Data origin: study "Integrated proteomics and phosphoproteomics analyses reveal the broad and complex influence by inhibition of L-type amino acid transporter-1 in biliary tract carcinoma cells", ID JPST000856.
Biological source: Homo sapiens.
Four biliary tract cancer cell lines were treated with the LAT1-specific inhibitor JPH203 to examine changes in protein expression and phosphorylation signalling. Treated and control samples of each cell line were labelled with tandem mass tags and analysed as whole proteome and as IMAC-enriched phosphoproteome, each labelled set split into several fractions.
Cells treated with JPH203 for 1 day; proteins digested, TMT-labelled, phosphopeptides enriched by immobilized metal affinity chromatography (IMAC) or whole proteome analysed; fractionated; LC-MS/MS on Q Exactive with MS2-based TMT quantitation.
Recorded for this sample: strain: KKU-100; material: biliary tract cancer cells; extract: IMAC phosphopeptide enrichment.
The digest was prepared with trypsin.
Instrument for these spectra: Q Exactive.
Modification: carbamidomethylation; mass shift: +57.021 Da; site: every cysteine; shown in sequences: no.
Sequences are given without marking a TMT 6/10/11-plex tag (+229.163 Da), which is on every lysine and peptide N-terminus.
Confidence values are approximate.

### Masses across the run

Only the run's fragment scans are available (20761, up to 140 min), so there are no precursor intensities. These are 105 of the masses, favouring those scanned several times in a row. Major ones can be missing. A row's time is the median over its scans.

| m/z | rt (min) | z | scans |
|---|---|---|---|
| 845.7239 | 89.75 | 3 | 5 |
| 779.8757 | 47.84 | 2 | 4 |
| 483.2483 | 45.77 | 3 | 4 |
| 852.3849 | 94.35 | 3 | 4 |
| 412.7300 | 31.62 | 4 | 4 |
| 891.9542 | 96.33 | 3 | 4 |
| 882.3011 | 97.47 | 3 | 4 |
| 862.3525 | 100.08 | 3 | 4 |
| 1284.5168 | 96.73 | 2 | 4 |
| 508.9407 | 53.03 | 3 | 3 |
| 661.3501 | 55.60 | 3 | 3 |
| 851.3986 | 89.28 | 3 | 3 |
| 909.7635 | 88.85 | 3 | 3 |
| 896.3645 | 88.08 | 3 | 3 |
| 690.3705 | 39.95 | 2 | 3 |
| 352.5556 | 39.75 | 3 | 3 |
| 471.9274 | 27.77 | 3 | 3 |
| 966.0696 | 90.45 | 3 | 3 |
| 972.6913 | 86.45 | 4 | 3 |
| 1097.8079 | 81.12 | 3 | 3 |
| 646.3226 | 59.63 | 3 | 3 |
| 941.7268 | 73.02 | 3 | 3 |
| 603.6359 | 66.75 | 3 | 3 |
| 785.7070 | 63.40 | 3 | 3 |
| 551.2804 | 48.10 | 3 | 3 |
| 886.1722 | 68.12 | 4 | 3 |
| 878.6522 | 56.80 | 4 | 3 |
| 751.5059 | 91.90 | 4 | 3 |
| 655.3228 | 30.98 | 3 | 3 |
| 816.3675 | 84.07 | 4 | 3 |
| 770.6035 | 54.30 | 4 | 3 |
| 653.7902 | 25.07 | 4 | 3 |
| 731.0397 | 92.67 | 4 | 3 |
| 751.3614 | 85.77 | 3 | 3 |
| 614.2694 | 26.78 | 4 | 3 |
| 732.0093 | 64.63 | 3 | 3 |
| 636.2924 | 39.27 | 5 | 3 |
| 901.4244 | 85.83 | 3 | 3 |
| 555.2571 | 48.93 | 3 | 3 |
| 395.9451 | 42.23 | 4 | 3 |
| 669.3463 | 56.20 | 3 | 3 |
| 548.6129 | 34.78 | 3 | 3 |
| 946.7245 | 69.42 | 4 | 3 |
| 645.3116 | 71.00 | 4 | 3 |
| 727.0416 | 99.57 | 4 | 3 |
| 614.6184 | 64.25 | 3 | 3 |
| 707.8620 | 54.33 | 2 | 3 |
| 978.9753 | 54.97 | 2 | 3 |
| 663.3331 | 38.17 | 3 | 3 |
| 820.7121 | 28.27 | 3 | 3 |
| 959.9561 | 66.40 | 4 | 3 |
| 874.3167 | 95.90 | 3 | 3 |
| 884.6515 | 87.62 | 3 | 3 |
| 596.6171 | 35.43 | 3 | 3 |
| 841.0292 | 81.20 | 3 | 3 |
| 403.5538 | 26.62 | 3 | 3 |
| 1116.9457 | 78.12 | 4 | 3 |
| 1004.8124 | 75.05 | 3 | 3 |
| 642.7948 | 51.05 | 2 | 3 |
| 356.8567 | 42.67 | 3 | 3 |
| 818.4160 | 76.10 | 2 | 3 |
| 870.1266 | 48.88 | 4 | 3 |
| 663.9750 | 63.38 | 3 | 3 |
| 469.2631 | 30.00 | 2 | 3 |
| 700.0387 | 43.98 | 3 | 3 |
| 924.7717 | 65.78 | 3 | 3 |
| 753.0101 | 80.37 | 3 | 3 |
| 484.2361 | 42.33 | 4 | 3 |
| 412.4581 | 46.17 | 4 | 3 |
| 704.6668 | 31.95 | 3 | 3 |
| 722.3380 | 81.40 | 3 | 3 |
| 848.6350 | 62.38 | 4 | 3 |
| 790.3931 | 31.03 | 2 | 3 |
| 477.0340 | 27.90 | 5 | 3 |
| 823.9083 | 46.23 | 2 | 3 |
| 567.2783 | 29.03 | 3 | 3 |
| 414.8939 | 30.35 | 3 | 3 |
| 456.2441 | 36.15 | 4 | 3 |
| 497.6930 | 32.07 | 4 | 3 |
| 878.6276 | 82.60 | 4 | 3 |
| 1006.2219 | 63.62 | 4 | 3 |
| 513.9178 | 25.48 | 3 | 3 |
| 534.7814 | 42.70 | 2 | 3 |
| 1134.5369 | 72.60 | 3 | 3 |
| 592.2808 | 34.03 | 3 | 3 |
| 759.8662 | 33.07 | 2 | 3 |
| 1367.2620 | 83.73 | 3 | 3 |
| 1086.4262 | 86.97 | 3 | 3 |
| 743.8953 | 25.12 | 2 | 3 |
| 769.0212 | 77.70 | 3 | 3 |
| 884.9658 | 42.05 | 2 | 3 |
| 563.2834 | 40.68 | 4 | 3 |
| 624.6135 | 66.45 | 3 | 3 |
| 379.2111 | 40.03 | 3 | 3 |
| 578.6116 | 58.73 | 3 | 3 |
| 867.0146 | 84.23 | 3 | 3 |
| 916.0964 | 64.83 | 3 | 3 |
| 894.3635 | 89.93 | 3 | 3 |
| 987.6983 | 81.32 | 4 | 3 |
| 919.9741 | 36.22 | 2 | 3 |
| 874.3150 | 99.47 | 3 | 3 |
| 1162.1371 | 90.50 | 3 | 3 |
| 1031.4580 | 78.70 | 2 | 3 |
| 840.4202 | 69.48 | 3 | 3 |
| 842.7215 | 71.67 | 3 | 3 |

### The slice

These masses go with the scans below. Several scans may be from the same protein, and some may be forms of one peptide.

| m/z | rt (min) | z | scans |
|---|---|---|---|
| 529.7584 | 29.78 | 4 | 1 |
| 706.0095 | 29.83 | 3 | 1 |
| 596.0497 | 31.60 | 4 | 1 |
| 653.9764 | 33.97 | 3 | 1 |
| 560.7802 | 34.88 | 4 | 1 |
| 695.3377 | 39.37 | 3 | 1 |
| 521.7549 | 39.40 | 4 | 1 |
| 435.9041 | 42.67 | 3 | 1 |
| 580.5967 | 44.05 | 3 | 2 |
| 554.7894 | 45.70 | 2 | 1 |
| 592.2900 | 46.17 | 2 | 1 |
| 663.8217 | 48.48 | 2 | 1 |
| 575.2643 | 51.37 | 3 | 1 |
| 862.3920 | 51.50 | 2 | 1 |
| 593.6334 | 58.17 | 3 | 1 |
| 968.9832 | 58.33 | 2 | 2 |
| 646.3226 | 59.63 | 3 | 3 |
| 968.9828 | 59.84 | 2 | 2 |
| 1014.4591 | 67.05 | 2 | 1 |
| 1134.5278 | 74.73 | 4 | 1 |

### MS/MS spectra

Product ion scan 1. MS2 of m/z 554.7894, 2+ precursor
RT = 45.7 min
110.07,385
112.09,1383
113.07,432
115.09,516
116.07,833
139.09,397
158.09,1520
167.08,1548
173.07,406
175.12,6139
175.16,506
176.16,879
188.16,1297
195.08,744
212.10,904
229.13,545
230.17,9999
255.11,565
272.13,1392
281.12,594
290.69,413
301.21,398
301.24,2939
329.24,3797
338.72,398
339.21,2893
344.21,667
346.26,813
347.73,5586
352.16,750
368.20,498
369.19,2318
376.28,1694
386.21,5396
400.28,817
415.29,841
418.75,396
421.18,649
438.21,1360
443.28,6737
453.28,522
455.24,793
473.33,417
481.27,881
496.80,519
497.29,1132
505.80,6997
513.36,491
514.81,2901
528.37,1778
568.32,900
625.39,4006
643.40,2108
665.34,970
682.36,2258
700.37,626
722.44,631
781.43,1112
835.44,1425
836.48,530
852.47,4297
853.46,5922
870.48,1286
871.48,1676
Peak labels:
- 175.12: y1 +R
- 386.21: y3 +PN
- 329.24: b1 +V
- 443.28: b2 +N
- 158.09: y1-NH3
- 272.13: y2-NH3
- 368.20: y3-H2O
- 369.19: y3-NH3
- 455.24: y4-H3PO4
- 568.32: y5-H3PO4
- 682.36: y6-H3PO4
- 625.39: b4-H3PO4
- 722.44: b5-H3PO4
- 836.48: b6-H3PO4
- 301.24: a1
- 415.29: a2
- 528.37: a3
- 505.80: parent-H3PO4^2+
- 212.10: PN internal
- 112.09: imm R-NH3
- 230.17: tag ion
Best candidate: VNLS[+79.9663]PNR - high, 99%
Source protein: Insulin receptor substrate 1 (IRS1, P35568)

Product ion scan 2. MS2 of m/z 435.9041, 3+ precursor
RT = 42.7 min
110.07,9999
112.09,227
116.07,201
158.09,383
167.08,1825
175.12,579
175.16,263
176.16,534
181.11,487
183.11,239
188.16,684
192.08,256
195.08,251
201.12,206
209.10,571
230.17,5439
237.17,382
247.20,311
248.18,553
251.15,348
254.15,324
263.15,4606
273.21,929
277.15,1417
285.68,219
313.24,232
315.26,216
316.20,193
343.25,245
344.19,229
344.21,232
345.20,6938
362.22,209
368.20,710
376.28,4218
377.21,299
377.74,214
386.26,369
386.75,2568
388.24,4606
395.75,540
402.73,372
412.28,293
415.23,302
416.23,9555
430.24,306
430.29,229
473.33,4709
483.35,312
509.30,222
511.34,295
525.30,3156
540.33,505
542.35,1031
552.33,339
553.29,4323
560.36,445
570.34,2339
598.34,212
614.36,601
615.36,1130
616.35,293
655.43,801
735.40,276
Peak labels:
- 376.28: y1 +K
- 473.33: y2 +P
- 237.17: y2^2+
- 377.21: y4^2+ +LS[+79.9663]
- 345.20: b1 +D
- 416.23: b2 +A
- 553.29: b3 +H
- 277.15: b3^2+
- 542.35: y3-H3PO4
- 655.43: y4-H3PO4
- 735.40: b5-H3PO4
- 368.20: b5-H3PO4^2+
- 388.24: a2
- 525.30: a3
- 181.11: AH-CO internal
- 209.10: AH internal
- 251.15: HL internal
- 110.07: imm H
- 230.17: tag ion
Best candidate: DAHLS[+79.9663]PK - high, 99%
Source protein: Adenylate cyclase type 9 (ADCY9, O60503)

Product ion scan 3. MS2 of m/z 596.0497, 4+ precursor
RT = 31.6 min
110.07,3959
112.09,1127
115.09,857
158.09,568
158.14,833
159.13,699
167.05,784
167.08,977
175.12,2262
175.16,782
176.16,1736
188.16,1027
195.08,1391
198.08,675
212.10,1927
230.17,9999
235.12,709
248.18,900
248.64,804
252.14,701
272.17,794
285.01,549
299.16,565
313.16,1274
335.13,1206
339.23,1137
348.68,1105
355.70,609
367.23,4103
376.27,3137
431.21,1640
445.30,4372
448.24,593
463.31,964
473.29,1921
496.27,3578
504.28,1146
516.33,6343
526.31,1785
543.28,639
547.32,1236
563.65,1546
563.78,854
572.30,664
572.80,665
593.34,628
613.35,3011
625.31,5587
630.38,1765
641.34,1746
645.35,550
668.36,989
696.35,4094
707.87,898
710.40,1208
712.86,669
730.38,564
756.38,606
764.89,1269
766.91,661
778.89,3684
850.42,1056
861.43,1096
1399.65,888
Peak labels:
- 376.27: y1 +K
- 543.28: y2 +S[+79.9663]
- 367.23: b1 +H
- 496.27: b2 +E
- 248.64: b2^2+
- 625.31: b3 +E
- 313.16: b3^2+
- 696.35: b4 +A
- 348.68: b4^2+
- 850.42: b6 +PG
- 572.30: b8^2+ +HR
- 778.89: b12^2+
- 445.30: y2-H3PO4
- 516.33: y3-H3PO4
- 630.38: y4-H3PO4
- 563.78: b8-NH3^2+
- 712.86: b11-H2O^2+
- 339.23: a1
- 668.36: a4
- 212.10: NP internal
- 448.24: PGHR internal
- 110.07: imm H
- 112.09: imm R-NH3
- 230.17: tag ion
- 572.80: b8^2+ isotope
Best candidate: HEEAPGHRPTTNPNAS[+79.9663]K - high, 99%
Source protein: Cysteine and glycine-rich protein 1 (CSRP1, P21291)

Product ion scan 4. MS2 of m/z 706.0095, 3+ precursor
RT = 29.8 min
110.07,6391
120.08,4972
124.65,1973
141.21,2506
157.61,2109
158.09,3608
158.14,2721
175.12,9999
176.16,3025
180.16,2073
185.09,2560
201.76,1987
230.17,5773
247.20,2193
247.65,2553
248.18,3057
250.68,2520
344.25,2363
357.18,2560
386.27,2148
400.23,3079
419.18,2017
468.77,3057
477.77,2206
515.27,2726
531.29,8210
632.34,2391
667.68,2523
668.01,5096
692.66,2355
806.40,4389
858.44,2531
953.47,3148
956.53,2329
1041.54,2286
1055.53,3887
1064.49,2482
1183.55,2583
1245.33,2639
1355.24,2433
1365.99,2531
Peak labels:
- 175.12: y1 +R
- 531.29: y5
- 632.34: y6 +T
- 806.40: y8 +SS
- 953.47: y9 +F
- 1183.55: y11 +ET
- 386.27: b1 +R
- 158.09: y1-NH3
- 357.18: TPSA internal
- 110.07: imm H
- 120.08: imm F
- 230.17: tag ion
Best candidate: RRHSS[+79.9663]ETFSSTPSATR - low, 55%; alternatively RRHS[+79.9663]SETFSSTPSATR - very low, 15%; alternatively RRHSSET[+79.9663]FSSTPSATR - very low, 15%
Source protein: Insulin receptor substrate 1 (IRS1, P35568)

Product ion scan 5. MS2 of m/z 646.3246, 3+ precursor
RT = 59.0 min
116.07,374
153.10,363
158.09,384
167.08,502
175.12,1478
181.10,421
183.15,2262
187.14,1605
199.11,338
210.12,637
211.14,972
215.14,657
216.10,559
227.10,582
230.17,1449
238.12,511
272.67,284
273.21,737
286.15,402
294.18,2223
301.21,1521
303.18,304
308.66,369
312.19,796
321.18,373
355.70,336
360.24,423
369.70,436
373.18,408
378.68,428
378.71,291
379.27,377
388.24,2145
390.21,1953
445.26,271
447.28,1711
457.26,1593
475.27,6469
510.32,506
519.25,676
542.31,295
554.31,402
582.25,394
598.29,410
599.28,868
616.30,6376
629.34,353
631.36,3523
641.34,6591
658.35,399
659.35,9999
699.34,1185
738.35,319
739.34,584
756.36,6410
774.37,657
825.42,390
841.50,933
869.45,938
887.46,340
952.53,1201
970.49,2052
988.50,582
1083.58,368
Peak labels:
- 175.12: y1 +R
- 303.18: y2 +Q
- 390.21: y3 +S
- 519.25: y4 +E
- 616.30: y5 +P
- 308.66: y5^2+
- 301.21: b1 +A
- 388.24: b2 +S
- 475.27: b3 +S
- 659.35: b5 +PS
- 158.09: y1-NH3
- 286.15: y2-NH3
- 373.18: y3-NH3
- 598.29: y5-H2O
- 599.28: y5-NH3
- 699.34: y6-H3PO4
- 756.36: y7-H3PO4
- 378.68: y7-H3PO4^2+
- 869.45: y8-H3PO4
- 970.49: y9-H3PO4
- 1083.58: y10-H3PO4
- 457.26: b3-H2O
- 554.31: b4-H2O
- 641.34: b5-H2O
- 952.53: b8-H2O
- 273.21: a1
- 360.24: a2
- 447.28: a3
- 631.36: a5
- 183.15: PL-CO internal
- 187.14: LT-CO internal
- 199.11: PE-CO internal
- 211.14: PL internal
- 215.14: LT internal
- 216.10: SQ internal
- 227.10: PE internal
- 294.18: PLT-H2O internal
- 312.19: PLT internal
- 230.17: tag ion
Best candidate: ASSPSPLTIGT[+79.9663]PESQR - fairly high, 95%
Source protein: mRNA-decapping enzyme 1A (DCP1A, Q9NPI6)

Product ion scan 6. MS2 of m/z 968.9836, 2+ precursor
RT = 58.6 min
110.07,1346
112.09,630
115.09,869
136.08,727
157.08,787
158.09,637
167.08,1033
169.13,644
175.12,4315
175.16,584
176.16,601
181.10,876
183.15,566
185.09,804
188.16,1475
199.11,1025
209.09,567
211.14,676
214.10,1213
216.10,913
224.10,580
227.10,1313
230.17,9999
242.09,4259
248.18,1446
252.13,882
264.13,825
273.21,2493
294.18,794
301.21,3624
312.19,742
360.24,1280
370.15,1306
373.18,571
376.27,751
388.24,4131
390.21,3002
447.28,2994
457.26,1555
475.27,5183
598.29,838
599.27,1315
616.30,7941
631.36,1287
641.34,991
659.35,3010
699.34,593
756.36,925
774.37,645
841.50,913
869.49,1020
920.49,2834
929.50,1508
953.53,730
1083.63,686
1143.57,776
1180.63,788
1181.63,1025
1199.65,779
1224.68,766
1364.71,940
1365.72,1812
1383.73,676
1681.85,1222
Same neutral mass as scan 5, at another charge and at about the same time. Shared peaks include scan 5's b1, b2, b3, b5, y1, y3 and y5.
Peak labels:
- 175.12: y1 +R
- 390.21: y3 +SQ
- 616.30: y5 +PE
- 301.21: b1 +A
- 388.24: b2 +S
- 475.27: b3 +S
- 659.35: b5 +PS
- 869.49: b7 +PL
- 1083.63: b9 +TI
- 158.09: y1-NH3
- 373.18: y3-NH3
- 598.29: y5-H2O
- 599.27: y5-NH3
- 699.34: y6-H3PO4
- 756.36: y7-H3PO4
- 1180.63: y11-H3PO4
- 1364.71: y13-H3PO4
- 457.26: b3-H2O
- 641.34: b5-H2O
- 273.21: a1
- 360.24: a2
- 447.28: a3
- 631.36: a5
- 841.50: a7
- 167.08: SP-H2O internal
- 183.15: PL-CO internal
- 185.09: SP internal
- 199.11: PE-CO internal
- 209.09: PE-H2O internal
- 211.14: PL internal
- 216.10: SQ internal
- 227.10: PE internal
- 294.18: PLT-H2O internal
- 312.19: PLT internal
- 112.09: imm R-NH3
- 230.17: tag ion
- 1181.63: y11-H3PO4 isotope
Best candidate: ASSPSPLTIGT[+79.9663]PESQR - fairly high, 95%
Source protein: mRNA-decapping enzyme 1A (DCP1A, Q9NPI6)

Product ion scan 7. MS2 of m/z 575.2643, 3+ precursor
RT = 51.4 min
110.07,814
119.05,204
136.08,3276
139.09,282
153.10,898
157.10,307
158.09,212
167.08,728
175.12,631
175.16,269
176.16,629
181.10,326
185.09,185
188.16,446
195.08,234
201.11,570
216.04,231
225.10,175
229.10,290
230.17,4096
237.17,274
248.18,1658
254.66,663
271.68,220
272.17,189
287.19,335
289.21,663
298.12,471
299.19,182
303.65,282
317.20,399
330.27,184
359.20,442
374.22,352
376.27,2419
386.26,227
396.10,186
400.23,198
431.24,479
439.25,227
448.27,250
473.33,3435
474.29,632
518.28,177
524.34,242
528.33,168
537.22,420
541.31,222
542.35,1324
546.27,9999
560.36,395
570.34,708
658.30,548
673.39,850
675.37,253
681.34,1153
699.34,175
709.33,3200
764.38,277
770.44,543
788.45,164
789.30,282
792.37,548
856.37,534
Peak labels:
- 376.27: y1 +K
- 473.33: y2 +P
- 237.17: y2^2+
- 287.19: b1 +G
- 374.22: b2 +S
- 431.24: b3 +G
- 546.27: b4 +D
- 709.33: b5 +Y
- 856.37: b6 +M[+15.9949]
- 542.35: y3-H3PO4
- 271.68: y3-H3PO4^2+
- 673.39: y4-H3PO4
- 770.44: y5-H3PO4
- 792.37: b6-CH4SO
- 518.28: a4
- 681.34: a5
- 201.11: PM-CO internal
- 229.10: PM internal
- 396.10: PMS[+79.9663] internal
- 136.08: imm Y
- 230.17: tag ion
Best candidate: GSGDYM[+15.9949]PMS[+79.9663]PK - high, 99%
Source protein: Insulin receptor substrate 1 (IRS1, P35568)

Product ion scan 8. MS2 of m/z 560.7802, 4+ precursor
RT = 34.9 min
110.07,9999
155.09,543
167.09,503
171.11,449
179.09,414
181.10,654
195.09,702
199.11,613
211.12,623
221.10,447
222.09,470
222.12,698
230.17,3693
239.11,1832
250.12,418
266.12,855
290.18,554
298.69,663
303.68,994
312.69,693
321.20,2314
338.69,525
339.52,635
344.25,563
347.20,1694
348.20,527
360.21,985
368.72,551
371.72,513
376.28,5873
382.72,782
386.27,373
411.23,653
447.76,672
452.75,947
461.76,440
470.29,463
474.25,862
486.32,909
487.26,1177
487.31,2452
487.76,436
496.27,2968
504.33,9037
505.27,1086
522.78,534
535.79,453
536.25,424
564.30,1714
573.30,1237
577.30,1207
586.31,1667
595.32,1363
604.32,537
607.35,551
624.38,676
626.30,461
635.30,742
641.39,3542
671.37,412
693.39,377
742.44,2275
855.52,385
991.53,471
Peak labels:
- 376.28: y1 +K
- 504.33: y2 +Q
- 641.39: y3 +H
- 321.20: y3^2+
- 742.44: y4 +T
- 371.72: y4^2+
- 855.52: y5 +I
- 386.27: b1 +R
- 624.38: b3 +TH
- 312.69: b3^2+
- 486.32: y2-H2O
- 487.31: y2-NH3
- 470.29: b2-NH3
- 607.35: b3-NH3
- 347.20: b4-H3PO4^2+
- 382.72: b5-H3PO4^2+
- 411.23: b6-H3PO4^2+
- 461.76: b7-H3PO4^2+
- 505.27: b8-H3PO4^2+
- 211.12: TH-CO internal
- 221.10: TH-H2O internal
- 239.11: TH internal
- 266.12: HQ internal
- 110.07: imm H
- 230.17: tag ion
Best candidate: RTHS[+79.9663]AGTSPT[+79.9663]ITHQK - low, 60%; alternatively RTHS[+79.9663]AGTS[+79.9663]PTITHQK - very low, 35%
Source protein: Insulin receptor substrate 1 (IRS1, P35568)

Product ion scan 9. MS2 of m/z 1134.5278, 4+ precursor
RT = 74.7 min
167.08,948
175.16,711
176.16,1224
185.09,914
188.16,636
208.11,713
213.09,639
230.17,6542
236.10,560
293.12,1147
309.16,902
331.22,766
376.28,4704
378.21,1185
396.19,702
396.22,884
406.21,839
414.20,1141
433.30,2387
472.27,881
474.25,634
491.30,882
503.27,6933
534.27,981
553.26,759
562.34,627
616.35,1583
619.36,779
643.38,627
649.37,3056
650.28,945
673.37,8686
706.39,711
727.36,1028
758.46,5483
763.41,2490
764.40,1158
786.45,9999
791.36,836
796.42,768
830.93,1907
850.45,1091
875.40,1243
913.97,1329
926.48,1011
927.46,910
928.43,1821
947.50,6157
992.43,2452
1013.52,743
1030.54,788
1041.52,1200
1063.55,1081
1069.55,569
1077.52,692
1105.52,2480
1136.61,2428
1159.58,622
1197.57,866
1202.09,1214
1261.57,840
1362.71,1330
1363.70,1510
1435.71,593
Peak labels:
- 376.28: y1 +K
- 491.30: y2 +D
- 619.36: y3 +Q
- 706.39: y4 +S
- 763.41: y5 +G
- 850.45: y6 +S
- 947.50: y7 +P
- 474.25: y7^2+
- 472.27: b2 +NQ
- 791.36: b5 +M[+15.9949]GD
- 992.43: b7 +SN
- 1105.52: b8 +I
- 1030.54: y8-CH4SO
- 1159.58: y9-CH4SO
- 727.36: b5-CH4SO
- 928.43: b7-CH4SO
- 1041.52: b8-CH4SO
- 1261.57: b10-H3PO4
- 1077.52: a8
- 396.22: PGLQ internal
- 414.20: QPST internal
- 230.17: tag ion
Best candidate: NQM[+15.9949]GDSNISS[+79.9663]PGLQPSTQLSNLGSTETLEEM[+15.9949]PSGSQDK - low, 50%; alternatively NQM[+15.9949]GDSNIS[+79.9663]SPGLQPSTQLSNLGSTETLEEM[+15.9949]PSGSQDK - very low, 10%; alternatively NQM[+15.9949]GDSNISSPGLQPS[+79.9663]TQLSNLGSTETLEEM[+15.9949]PSGSQDK - very low, 5%; alternatively NQM[+15.9949]GDSNISSPGLQPSTQLS[+79.9663]NLGSTETLEEM[+15.9949]PSGSQDK - very low, 5%
Source protein: mRNA-decapping enzyme 1A (DCP1A, Q9NPI6), if the peptide is right

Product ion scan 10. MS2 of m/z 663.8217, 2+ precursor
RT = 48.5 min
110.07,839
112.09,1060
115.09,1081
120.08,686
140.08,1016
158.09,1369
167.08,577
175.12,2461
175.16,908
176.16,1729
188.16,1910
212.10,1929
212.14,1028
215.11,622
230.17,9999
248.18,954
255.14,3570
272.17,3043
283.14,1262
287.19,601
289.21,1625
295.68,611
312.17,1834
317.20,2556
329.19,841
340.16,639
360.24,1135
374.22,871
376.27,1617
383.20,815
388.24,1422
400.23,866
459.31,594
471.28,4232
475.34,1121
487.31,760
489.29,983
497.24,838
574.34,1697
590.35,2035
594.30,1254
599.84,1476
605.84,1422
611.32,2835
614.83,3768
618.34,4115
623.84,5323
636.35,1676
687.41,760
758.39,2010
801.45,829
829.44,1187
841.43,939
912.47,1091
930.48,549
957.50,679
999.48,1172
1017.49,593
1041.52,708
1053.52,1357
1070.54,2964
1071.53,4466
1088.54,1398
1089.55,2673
Peak labels:
- 175.12: y1 +R
- 272.17: y2 +P
- 329.19: y3 +G
- 400.23: y4 +A
- 611.32: y6 +PN
- 758.39: y7 +F
- 317.20: b1 +S
- 388.24: b2 +A
- 158.09: y1-NH3
- 255.14: y2-NH3
- 312.17: y3-NH3
- 383.20: y4-NH3
- 497.24: y5-NH3
- 594.30: y6-NH3
- 841.43: y8-H3PO4
- 912.47: y9-H3PO4
- 471.28: b3-H3PO4
- 618.34: b4-H3PO4
- 829.44: b6-H3PO4
- 957.50: b8-H3PO4
- 289.21: a1
- 360.24: a2
- 614.83: parent-H3PO4^2+
- 212.10: PN internal
- 283.14: PNA internal
- 340.16: PNAG internal
- 112.09: imm R-NH3
- 120.08: imm F
- 230.17: tag ion
Best candidate: SAT[+79.9663]FPNAGPR - high, 99%
Source protein: Ras-specific guanine nucleotide-releasing factor RalGPS2 (RALGPS2, Q86X27)

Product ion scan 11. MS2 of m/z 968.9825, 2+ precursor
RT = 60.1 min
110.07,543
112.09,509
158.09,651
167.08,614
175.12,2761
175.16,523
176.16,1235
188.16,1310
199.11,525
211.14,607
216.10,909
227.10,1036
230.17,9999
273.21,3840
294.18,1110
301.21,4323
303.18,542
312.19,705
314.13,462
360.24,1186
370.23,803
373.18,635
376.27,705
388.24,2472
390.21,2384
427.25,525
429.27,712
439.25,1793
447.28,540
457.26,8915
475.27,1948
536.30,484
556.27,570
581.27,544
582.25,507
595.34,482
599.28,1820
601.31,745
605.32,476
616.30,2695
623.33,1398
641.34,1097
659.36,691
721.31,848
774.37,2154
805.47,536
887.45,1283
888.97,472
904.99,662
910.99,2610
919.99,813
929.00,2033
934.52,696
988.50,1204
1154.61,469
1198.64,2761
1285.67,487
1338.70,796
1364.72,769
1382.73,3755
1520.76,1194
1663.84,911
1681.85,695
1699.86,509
The same neutral mass as scan 5, at another charge. A modification may sit on another residue here, which would move the fragments between the two sites. The peaks in common include scan 5's b1, b2, y1, y2, y3 and y5.
Peak labels:
- 175.12: y1 +R
- 303.18: y2 +Q
- 390.21: y3 +S
- 616.30: y5 +PE
- 774.37: y7 +GT
- 887.45: y8 +I
- 988.50: y9 +T
- 1198.64: y11 +PL
- 1285.67: y12 +S
- 1382.73: y13 +P
- 301.21: b1 +A
- 388.24: b2 +S
- 158.09: y1-NH3
- 373.18: y3-NH3
- 599.28: y5-NH3
- 1364.72: y13-H2O
- 370.23: b2-H2O
- 457.26: b3-H3PO4
- 641.34: b5-H3PO4
- 721.31: b5-H2O
- 273.21: a1
- 360.24: a2
- 919.99: parent-H3PO4^2+
- 199.11: TP internal
- 211.14: PL internal
- 216.10: SQ internal
- 227.10: PE internal
- 294.18: PLT-H2O internal
- 312.19: PLT internal
- 314.13: PES internal
- 112.09: imm R-NH3
- 230.17: tag ion
Best candidate: ASS[+79.9663]PSPLTIGTPESQR - fairly high, 95%
Source protein: mRNA-decapping enzyme 1A (DCP1A, Q9NPI6)

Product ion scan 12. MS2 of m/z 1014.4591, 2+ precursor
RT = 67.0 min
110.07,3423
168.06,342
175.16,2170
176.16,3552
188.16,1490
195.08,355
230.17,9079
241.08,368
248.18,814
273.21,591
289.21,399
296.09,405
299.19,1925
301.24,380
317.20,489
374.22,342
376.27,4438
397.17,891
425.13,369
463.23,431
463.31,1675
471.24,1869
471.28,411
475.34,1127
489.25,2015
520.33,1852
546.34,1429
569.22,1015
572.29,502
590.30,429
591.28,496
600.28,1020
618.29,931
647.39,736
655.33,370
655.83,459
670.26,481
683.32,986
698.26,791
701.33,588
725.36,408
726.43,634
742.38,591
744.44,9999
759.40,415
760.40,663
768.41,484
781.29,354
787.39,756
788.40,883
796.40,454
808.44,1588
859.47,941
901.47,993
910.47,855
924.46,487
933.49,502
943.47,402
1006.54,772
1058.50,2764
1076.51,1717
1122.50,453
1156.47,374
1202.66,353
Peak labels:
- 376.27: y1 +K
- 463.31: y2 +S
- 808.44: y5 +PTM[+15.9949]
- 397.17: b1 +S[+79.9663]
- 569.22: b3 +GD
- 698.26: b4 +E
- 546.34: y3-CH4SO
- 647.39: y4-CH4SO
- 744.44: y5-CH4SO
- 859.47: y6-CH4SO
- 1006.54: y7-CH4SO
- 471.24: b3-H3PO4
- 600.28: b4-H3PO4
- 781.29: b5-CH4SO
- 1122.50: b8-H3PO4
- 1156.47: b8-CH4SO
- 670.26: a4
- 230.17: tag ion
Best candidate: S[+79.9663]GDEM[+15.9949]IFDPTM[+15.9949]SK - high, 99%
Source protein: Eukaryotic translation initiation factor 2 subunit 2 (EIF2S2, P20042)

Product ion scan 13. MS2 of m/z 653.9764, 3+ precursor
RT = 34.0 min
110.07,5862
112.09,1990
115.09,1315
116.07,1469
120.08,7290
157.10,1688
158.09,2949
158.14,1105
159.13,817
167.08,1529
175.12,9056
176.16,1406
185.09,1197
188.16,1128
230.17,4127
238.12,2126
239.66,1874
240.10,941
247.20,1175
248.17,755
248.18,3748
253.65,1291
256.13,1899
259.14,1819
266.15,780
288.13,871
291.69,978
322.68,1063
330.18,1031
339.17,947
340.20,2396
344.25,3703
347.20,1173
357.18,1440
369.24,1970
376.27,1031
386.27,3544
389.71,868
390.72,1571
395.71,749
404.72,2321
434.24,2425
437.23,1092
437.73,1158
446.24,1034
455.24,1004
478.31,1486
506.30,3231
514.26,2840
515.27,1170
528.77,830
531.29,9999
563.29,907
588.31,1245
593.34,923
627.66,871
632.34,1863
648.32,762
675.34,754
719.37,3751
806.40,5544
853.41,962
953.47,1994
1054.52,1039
Peak labels:
- 175.12: y1 +R
- 347.20: y3 +AT
- 434.24: y4 +S
- 531.29: y5 +P
- 266.15: y5^2+
- 632.34: y6 +T
- 719.37: y7 +S
- 806.40: y8 +S
- 953.47: y9 +F
- 1054.52: y10 +T
- 386.27: b1 +R
- 158.09: y1-NH3
- 259.14: y2-NH3
- 330.18: y3-NH3
- 514.26: y5-NH3
- 506.30: b2-NH3
- 253.65: b2-NH3^2+
- 593.34: b3-NH3
- 340.20: b4-H3PO4^2+
- 404.72: b5-H3PO4^2+
- 455.24: b6-H3PO4^2+
- 528.77: b7-H3PO4^2+
- 157.10: PS-CO internal
- 167.08: PS-H2O internal
- 185.09: PS internal
- 238.12: PSA-H2O internal
- 256.13: PSA internal
- 357.18: TPSA internal
- 110.07: imm H
- 112.09: imm R-NH3
- 120.08: imm F
- 230.17: tag ion
Best candidate: RHSS[+79.9663]ETFSSTPSATR - medium, 80%; alternatively RHS[+79.9663]SETFSSTPSATR - very low, 20%
Source protein: Insulin receptor substrate 1 (IRS1, P35568)

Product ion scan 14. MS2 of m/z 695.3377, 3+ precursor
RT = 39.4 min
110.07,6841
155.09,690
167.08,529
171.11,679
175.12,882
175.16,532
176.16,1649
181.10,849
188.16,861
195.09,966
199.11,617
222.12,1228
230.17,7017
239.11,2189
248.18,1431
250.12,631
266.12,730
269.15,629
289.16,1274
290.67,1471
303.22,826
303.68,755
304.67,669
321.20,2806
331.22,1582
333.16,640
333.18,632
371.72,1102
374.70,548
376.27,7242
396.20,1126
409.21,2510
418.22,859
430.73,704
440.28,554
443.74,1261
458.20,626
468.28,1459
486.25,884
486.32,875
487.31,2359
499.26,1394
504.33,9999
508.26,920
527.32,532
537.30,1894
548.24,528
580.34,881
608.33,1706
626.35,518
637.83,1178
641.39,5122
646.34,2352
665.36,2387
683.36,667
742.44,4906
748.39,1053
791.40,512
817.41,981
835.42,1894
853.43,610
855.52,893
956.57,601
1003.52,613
Peak labels:
- 376.27: y1 +K
- 504.33: y2 +Q
- 641.39: y3 +H
- 321.20: y3^2+
- 742.44: y4 +T
- 371.72: y4^2+
- 855.52: y5 +I
- 956.57: y6 +T
- 527.32: y7^2+ +P
- 331.22: b1 +T
- 468.28: b2 +H
- 486.32: y2-H2O
- 487.31: y2-NH3
- 537.30: b3-H3PO4
- 269.15: b3-H3PO4^2+
- 608.33: b4-H3PO4
- 304.67: b4-H3PO4^2+
- 665.36: b5-H3PO4
- 333.18: b5-H3PO4^2+
- 303.22: a1
- 440.28: a2
- 171.11: PT-CO internal
- 181.10: PT-H2O internal
- 199.11: PT internal
- 239.11: TH internal
- 266.12: HQ internal
- 110.07: imm H
- 230.17: tag ion
Best candidate: THS[+79.9663]AGTS[+79.9663]PTITHQK - low, 60%; alternatively THS[+79.9663]AGT[+79.9663]SPTITHQK - very low, 25%; alternatively THSAGT[+79.9663]S[+79.9663]PTITHQK - very low, 10%
Source protein: Insulin receptor substrate 1 (IRS1, P35568)

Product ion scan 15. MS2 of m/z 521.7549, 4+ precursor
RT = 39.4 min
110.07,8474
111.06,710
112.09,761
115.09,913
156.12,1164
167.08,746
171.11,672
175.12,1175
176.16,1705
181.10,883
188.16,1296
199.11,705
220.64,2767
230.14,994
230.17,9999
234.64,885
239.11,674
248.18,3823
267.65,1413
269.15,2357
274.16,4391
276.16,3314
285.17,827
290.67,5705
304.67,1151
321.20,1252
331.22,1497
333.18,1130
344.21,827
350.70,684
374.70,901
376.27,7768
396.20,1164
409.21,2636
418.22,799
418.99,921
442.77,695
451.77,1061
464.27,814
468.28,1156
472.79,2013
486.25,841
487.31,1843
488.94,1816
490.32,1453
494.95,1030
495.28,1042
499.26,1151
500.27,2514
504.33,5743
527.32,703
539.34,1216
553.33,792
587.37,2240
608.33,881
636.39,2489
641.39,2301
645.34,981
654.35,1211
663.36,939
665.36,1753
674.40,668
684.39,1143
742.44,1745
Peak labels:
- 376.27: y1 +K
- 504.33: y2 +Q
- 641.39: y3 +H
- 321.20: y3^2+
- 742.44: y4 +T
- 527.32: y7^2+ +PTI
- 331.22: b1 +T
- 468.28: b2 +H
- 234.64: b2^2+
- 487.31: y2-NH3
- 269.15: b3-H3PO4^2+
- 608.33: b4-H3PO4
- 304.67: b4-H3PO4^2+
- 665.36: b5-H3PO4
- 333.18: b5-H3PO4^2+
- 110.07: imm H
- 230.17: tag ion
Best candidate: THS[+79.9663]AGTS[+79.9663]PTITHQK - fairly high, 85%; alternatively THS[+79.9663]AGT[+79.9663]SPTITHQK - very low, 15%
Source protein: Insulin receptor substrate 1 (IRS1, P35568)

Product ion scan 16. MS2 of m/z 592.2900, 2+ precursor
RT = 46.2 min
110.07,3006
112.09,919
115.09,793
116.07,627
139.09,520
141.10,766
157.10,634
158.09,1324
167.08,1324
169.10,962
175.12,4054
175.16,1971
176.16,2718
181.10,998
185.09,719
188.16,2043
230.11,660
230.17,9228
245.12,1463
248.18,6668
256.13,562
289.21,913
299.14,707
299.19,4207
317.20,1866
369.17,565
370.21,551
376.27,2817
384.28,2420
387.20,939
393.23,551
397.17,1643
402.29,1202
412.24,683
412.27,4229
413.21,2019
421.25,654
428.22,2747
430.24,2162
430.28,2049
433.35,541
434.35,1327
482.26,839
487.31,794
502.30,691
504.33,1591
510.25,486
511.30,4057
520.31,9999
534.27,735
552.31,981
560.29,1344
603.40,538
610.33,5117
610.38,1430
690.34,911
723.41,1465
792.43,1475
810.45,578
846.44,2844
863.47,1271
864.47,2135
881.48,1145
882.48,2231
Peak labels:
- 175.12: y1 +R
- 430.24: y4 +PAS
- 397.17: b1 +S[+79.9663]
- 510.25: b2 +I
- 158.09: y1-NH3
- 245.12: y2-NH3
- 413.21: y4-NH3
- 610.33: y6-CH4SO
- 723.41: y7-CH4SO
- 412.27: b2-H3PO4
- 690.34: b4-CH4SO
- 369.17: a1
- 482.26: a2
- 112.09: imm R-NH3
- 230.17: tag ion
Best candidate: S[+79.9663]IPM[+15.9949]PASR - low, 60%
Source protein: Insulin receptor substrate 1 (IRS1, P35568), if the peptide is right

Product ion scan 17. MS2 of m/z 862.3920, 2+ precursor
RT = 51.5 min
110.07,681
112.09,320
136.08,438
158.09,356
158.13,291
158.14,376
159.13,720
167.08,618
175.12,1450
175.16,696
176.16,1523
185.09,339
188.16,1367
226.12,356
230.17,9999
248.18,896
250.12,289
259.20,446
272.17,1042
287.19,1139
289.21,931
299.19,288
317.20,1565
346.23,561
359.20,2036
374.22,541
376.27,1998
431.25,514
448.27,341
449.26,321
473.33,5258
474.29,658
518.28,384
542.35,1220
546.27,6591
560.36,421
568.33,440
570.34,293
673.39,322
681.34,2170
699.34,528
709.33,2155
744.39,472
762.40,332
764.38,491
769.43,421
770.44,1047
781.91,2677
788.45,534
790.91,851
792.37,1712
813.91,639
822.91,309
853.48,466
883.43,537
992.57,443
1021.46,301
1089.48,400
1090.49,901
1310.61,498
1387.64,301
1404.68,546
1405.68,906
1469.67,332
Same neutral mass as scan 7, in a different charge state and at about the same time. Shared peaks include scan 7's b1, b2, b3, b4, b5, y1 and y2.
Peak labels:
- 376.27: y1 +K
- 473.33: y2 +P
- 287.19: b1 +G
- 374.22: b2 +S
- 431.25: b3 +G
- 546.27: b4 +D
- 709.33: b5 +Y
- 542.35: y3-H3PO4
- 673.39: y4-H3PO4
- 770.44: y5-H3PO4
- 792.37: b6-CH4SO
- 259.20: a1
- 346.23: a2
- 518.28: a4
- 681.34: a5
- 136.08: imm Y
- 230.17: tag ion
Best candidate: GSGDYM[+15.9949]PMS[+79.9663]PK - high, 98%
Source protein: Insulin receptor substrate 1 (IRS1, P35568)

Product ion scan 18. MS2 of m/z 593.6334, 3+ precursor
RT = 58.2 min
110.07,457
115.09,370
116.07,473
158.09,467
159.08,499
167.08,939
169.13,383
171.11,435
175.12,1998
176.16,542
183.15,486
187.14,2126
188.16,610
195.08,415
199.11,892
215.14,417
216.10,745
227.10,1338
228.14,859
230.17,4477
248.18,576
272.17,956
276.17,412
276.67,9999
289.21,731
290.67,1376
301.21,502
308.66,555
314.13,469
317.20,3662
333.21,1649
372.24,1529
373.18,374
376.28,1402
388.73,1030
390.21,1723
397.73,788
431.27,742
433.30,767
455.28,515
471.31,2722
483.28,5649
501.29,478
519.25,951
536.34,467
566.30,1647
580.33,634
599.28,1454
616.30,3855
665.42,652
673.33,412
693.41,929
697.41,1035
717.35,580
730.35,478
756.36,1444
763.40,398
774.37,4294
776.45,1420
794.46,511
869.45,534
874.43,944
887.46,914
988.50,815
Compared with scan 11, the neutral mass is about 158.07 Da lighter. The peaks in common include scan 11's y1, y3, y5, y7, y8 and y9.
Peak labels:
- 175.12: y1 +R
- 390.21: y3 +SQ
- 519.25: y4 +E
- 616.30: y5 +P
- 308.66: y5^2+
- 717.35: y6 +T
- 774.37: y7 +G
- 887.46: y8 +I
- 988.50: y9 +T
- 317.20: b1 +S
- 158.09: y1-NH3
- 373.18: y3-NH3
- 599.28: y5-NH3
- 756.36: y7-H2O
- 869.45: y8-H2O
- 483.28: b3-H3PO4
- 580.33: b4-H3PO4
- 693.41: b5-H3PO4
- 794.46: b6-H3PO4
- 874.43: b6-H2O
- 289.21: a1
- 159.08: GT internal
- 171.11: IG internal
- 187.14: LT-CO internal
- 199.11: TP internal
- 215.14: LT internal
- 216.10: SQ internal
- 227.10: PE internal
- 314.13: PES internal
- 230.17: tag ion
Best candidate: SPS[+79.9663]PLTIGTPESQR - high, 98%
Source protein: mRNA-decapping enzyme 1A (DCP1A, Q9NPI6)

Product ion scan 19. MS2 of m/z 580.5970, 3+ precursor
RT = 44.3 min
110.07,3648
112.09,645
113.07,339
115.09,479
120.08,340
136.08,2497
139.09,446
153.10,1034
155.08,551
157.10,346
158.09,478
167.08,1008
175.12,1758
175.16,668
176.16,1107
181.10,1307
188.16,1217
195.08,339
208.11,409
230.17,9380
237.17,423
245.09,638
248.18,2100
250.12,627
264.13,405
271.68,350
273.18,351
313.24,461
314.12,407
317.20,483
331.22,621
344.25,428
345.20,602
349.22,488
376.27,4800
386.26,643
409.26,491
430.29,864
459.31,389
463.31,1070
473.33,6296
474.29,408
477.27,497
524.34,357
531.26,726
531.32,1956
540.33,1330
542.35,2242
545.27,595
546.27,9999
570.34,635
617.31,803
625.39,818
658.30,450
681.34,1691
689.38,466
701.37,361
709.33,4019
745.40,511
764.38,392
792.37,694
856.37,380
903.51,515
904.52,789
Relative to scan 7, this peptide measures about 16.00 Da heavier. Recurring here: scan 7's b4, b5, b6, y1, y2 and y2^2+.
Peak labels:
- 376.27: y1 +K
- 473.33: y2 +P
- 237.17: y2^2+
- 546.27: b4
- 709.33: b5 +Y
- 856.37: b6 +M[+15.9949]
- 542.35: y3-H3PO4
- 271.68: y3-H3PO4^2+
- 689.38: y4-H3PO4
- 345.20: y4-H3PO4^2+
- 792.37: b6-CH4SO
- 681.34: a5
- 136.08: imm Y
- 230.17: tag ion
Best candidate: GSGDYM[+15.9949]PM[+15.9949]S[+79.9663]PK - high, 99%
Source protein: Insulin receptor substrate 1 (IRS1, P35568)

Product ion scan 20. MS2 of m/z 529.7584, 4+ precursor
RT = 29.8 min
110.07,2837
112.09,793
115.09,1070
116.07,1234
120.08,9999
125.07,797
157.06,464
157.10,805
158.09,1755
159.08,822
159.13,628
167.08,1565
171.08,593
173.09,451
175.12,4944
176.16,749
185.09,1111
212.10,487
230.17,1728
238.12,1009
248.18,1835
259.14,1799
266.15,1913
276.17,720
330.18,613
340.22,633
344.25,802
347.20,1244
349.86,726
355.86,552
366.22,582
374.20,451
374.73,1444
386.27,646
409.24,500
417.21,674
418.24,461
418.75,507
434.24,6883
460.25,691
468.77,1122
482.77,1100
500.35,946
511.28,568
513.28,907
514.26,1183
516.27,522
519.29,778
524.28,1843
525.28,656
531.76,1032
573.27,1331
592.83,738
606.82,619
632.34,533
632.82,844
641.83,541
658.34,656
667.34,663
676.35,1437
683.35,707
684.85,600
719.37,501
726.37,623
Peak labels:
- 175.12: y1 +R
- 276.17: y2 +T
- 347.20: y3 +A
- 434.24: y4 +S
- 266.15: y5^2+ +P
- 632.34: y6 +T
- 719.37: y7 +S
- 386.27: b1 +R
- 340.22: b3^2+ +RH
- 531.76: b6^2+ +S[+79.9663]SE
- 158.09: y1-NH3
- 259.14: y2-NH3
- 330.18: y3-NH3
- 417.21: y4-NH3
- 513.28: y5-H2O
- 514.26: y5-NH3
- 374.73: b4-H3PO4^2+
- 418.24: b5-H3PO4^2+
- 482.77: b6-H3PO4^2+
- 573.27: b7-H2O^2+
- 606.82: b8-H3PO4^2+
- 157.10: PS-CO internal
- 159.08: SA internal
- 167.08: PS-H2O internal
- 173.09: AT internal
- 185.09: PS internal
- 110.07: imm H
- 112.09: imm R-NH3
- 120.08: imm F
- 230.17: tag ion
Best candidate: RRHS[+79.9663]SETFSSTPSATR - fairly high, 90%; alternatively RRHSS[+79.9663]ETFSSTPSATR - very low, 5%
Source protein: Insulin receptor substrate 1 (IRS1, P35568)

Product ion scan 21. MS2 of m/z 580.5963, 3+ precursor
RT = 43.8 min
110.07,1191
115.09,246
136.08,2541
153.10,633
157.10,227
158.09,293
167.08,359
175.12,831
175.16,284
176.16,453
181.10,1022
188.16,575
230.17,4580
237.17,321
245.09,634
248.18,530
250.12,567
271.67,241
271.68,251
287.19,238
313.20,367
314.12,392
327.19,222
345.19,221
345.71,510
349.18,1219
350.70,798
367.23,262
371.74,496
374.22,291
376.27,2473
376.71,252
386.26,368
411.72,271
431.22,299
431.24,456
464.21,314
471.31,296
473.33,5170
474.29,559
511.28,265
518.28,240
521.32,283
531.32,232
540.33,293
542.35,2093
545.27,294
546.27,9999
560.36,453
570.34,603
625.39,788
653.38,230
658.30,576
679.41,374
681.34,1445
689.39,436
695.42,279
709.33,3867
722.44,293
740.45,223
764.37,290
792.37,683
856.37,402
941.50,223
The same precursor as scan 19. Shared peaks include that scan's b4, b5, b6, y1, y2 and y2^2+.
Peak labels:
- 376.27: y1 +K
- 473.33: y2 +P
- 237.17: y2^2+
- 287.19: b1 +G
- 374.22: b2 +S
- 431.24: b3 +G
- 546.27: b4 +D
- 709.33: b5 +Y
- 856.37: b6 +M[+15.9949]
- 542.35: y3-H3PO4
- 271.68: y3-H3PO4^2+
- 689.39: y4-H3PO4
- 345.19: y4-H3PO4^2+
- 792.37: b6-CH4SO
- 518.28: a4
- 681.34: a5
- 245.09: M[+15.9949]P internal
- 136.08: imm Y
- 230.17: tag ion
Best candidate: GSGDYM[+15.9949]PM[+15.9949]S[+79.9663]PK - high, 99%
Source protein: Insulin receptor substrate 1 (IRS1, P35568)

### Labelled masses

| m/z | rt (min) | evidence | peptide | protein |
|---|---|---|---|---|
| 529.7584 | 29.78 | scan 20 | RRHS[+79.9663]SETFSSTPSATR (site uncertain) | IRS1 |
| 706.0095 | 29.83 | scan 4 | RRHSS[+79.9663]ETFSSTPSATR (site uncertain) | IRS1 |
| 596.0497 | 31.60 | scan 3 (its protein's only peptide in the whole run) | HEEAPGHRPTTNPNAS[+79.9663]K | CSRP1 (rests on one peptide) |
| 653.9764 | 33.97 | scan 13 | RHSS[+79.9663]ETFSSTPSATR (site uncertain) | IRS1 |
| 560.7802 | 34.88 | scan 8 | RTHS[+79.9663]AGTSPT[+79.9663]ITHQK (site uncertain) | IRS1 |
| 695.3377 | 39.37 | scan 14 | THS[+79.9663]AGTS[+79.9663]PTITHQK (site uncertain) | IRS1 |
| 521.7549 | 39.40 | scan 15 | THS[+79.9663]AGTS[+79.9663]PTITHQK (site uncertain) | IRS1 |
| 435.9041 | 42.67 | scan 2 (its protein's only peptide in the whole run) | DAHLS[+79.9663]PK | ADCY9 (rests on one peptide) |
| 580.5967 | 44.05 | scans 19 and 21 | GSGDYM[+15.9949]PM[+15.9949]S[+79.9663]PK | IRS1 |
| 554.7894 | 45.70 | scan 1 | VNLS[+79.9663]PNR | IRS1 |
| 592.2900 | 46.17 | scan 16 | S[+79.9663]IPM[+15.9949]PASR (uncertain) | IRS1, if the peptide is right |
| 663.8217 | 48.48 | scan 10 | SAT[+79.9663]FPNAGPR | RALGPS2 |
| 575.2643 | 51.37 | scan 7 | GSGDYM[+15.9949]PMS[+79.9663]PK | IRS1 |
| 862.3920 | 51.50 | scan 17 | GSGDYM[+15.9949]PMS[+79.9663]PK | IRS1 |
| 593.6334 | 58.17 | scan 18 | SPS[+79.9663]PLTIGTPESQR | DCP1A |
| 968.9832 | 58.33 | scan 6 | ASSPSPLTIGT[+79.9663]PESQR | DCP1A |
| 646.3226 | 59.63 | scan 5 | ASSPSPLTIGT[+79.9663]PESQR | DCP1A |
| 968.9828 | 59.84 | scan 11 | ASS[+79.9663]PSPLTIGTPESQR | DCP1A |
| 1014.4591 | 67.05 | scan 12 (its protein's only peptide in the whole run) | S[+79.9663]GDEM[+15.9949]IFDPTM[+15.9949]SK | EIF2S2 (rests on one peptide) |
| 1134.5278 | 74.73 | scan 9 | NQM[+15.9949]GDSNISS[+79.9663]PGLQPSTQLSNLGSTETLEEM[+15.9949]PSGSQDK (uncertain) | DCP1A, if the peptide is right |

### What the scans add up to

- Scans 1, 4, 7, 8, 13, 14, 15, 17, 19, 20 and 21: 6 peptides of Insulin receptor substrate 1 (IRS1, P35568). These scans cover residues 524-538, 628-638, 1075-1081 and 1097-1112 of its 1242 residues. Scan 16 may belong here too.
- Scans 5, 6, 11 and 18: 2 peptides of mRNA-decapping enzyme 1A (DCP1A, Q9NPI6). These scans cover residues 521-536 of its 582 residues. Scan 9 may belong here too.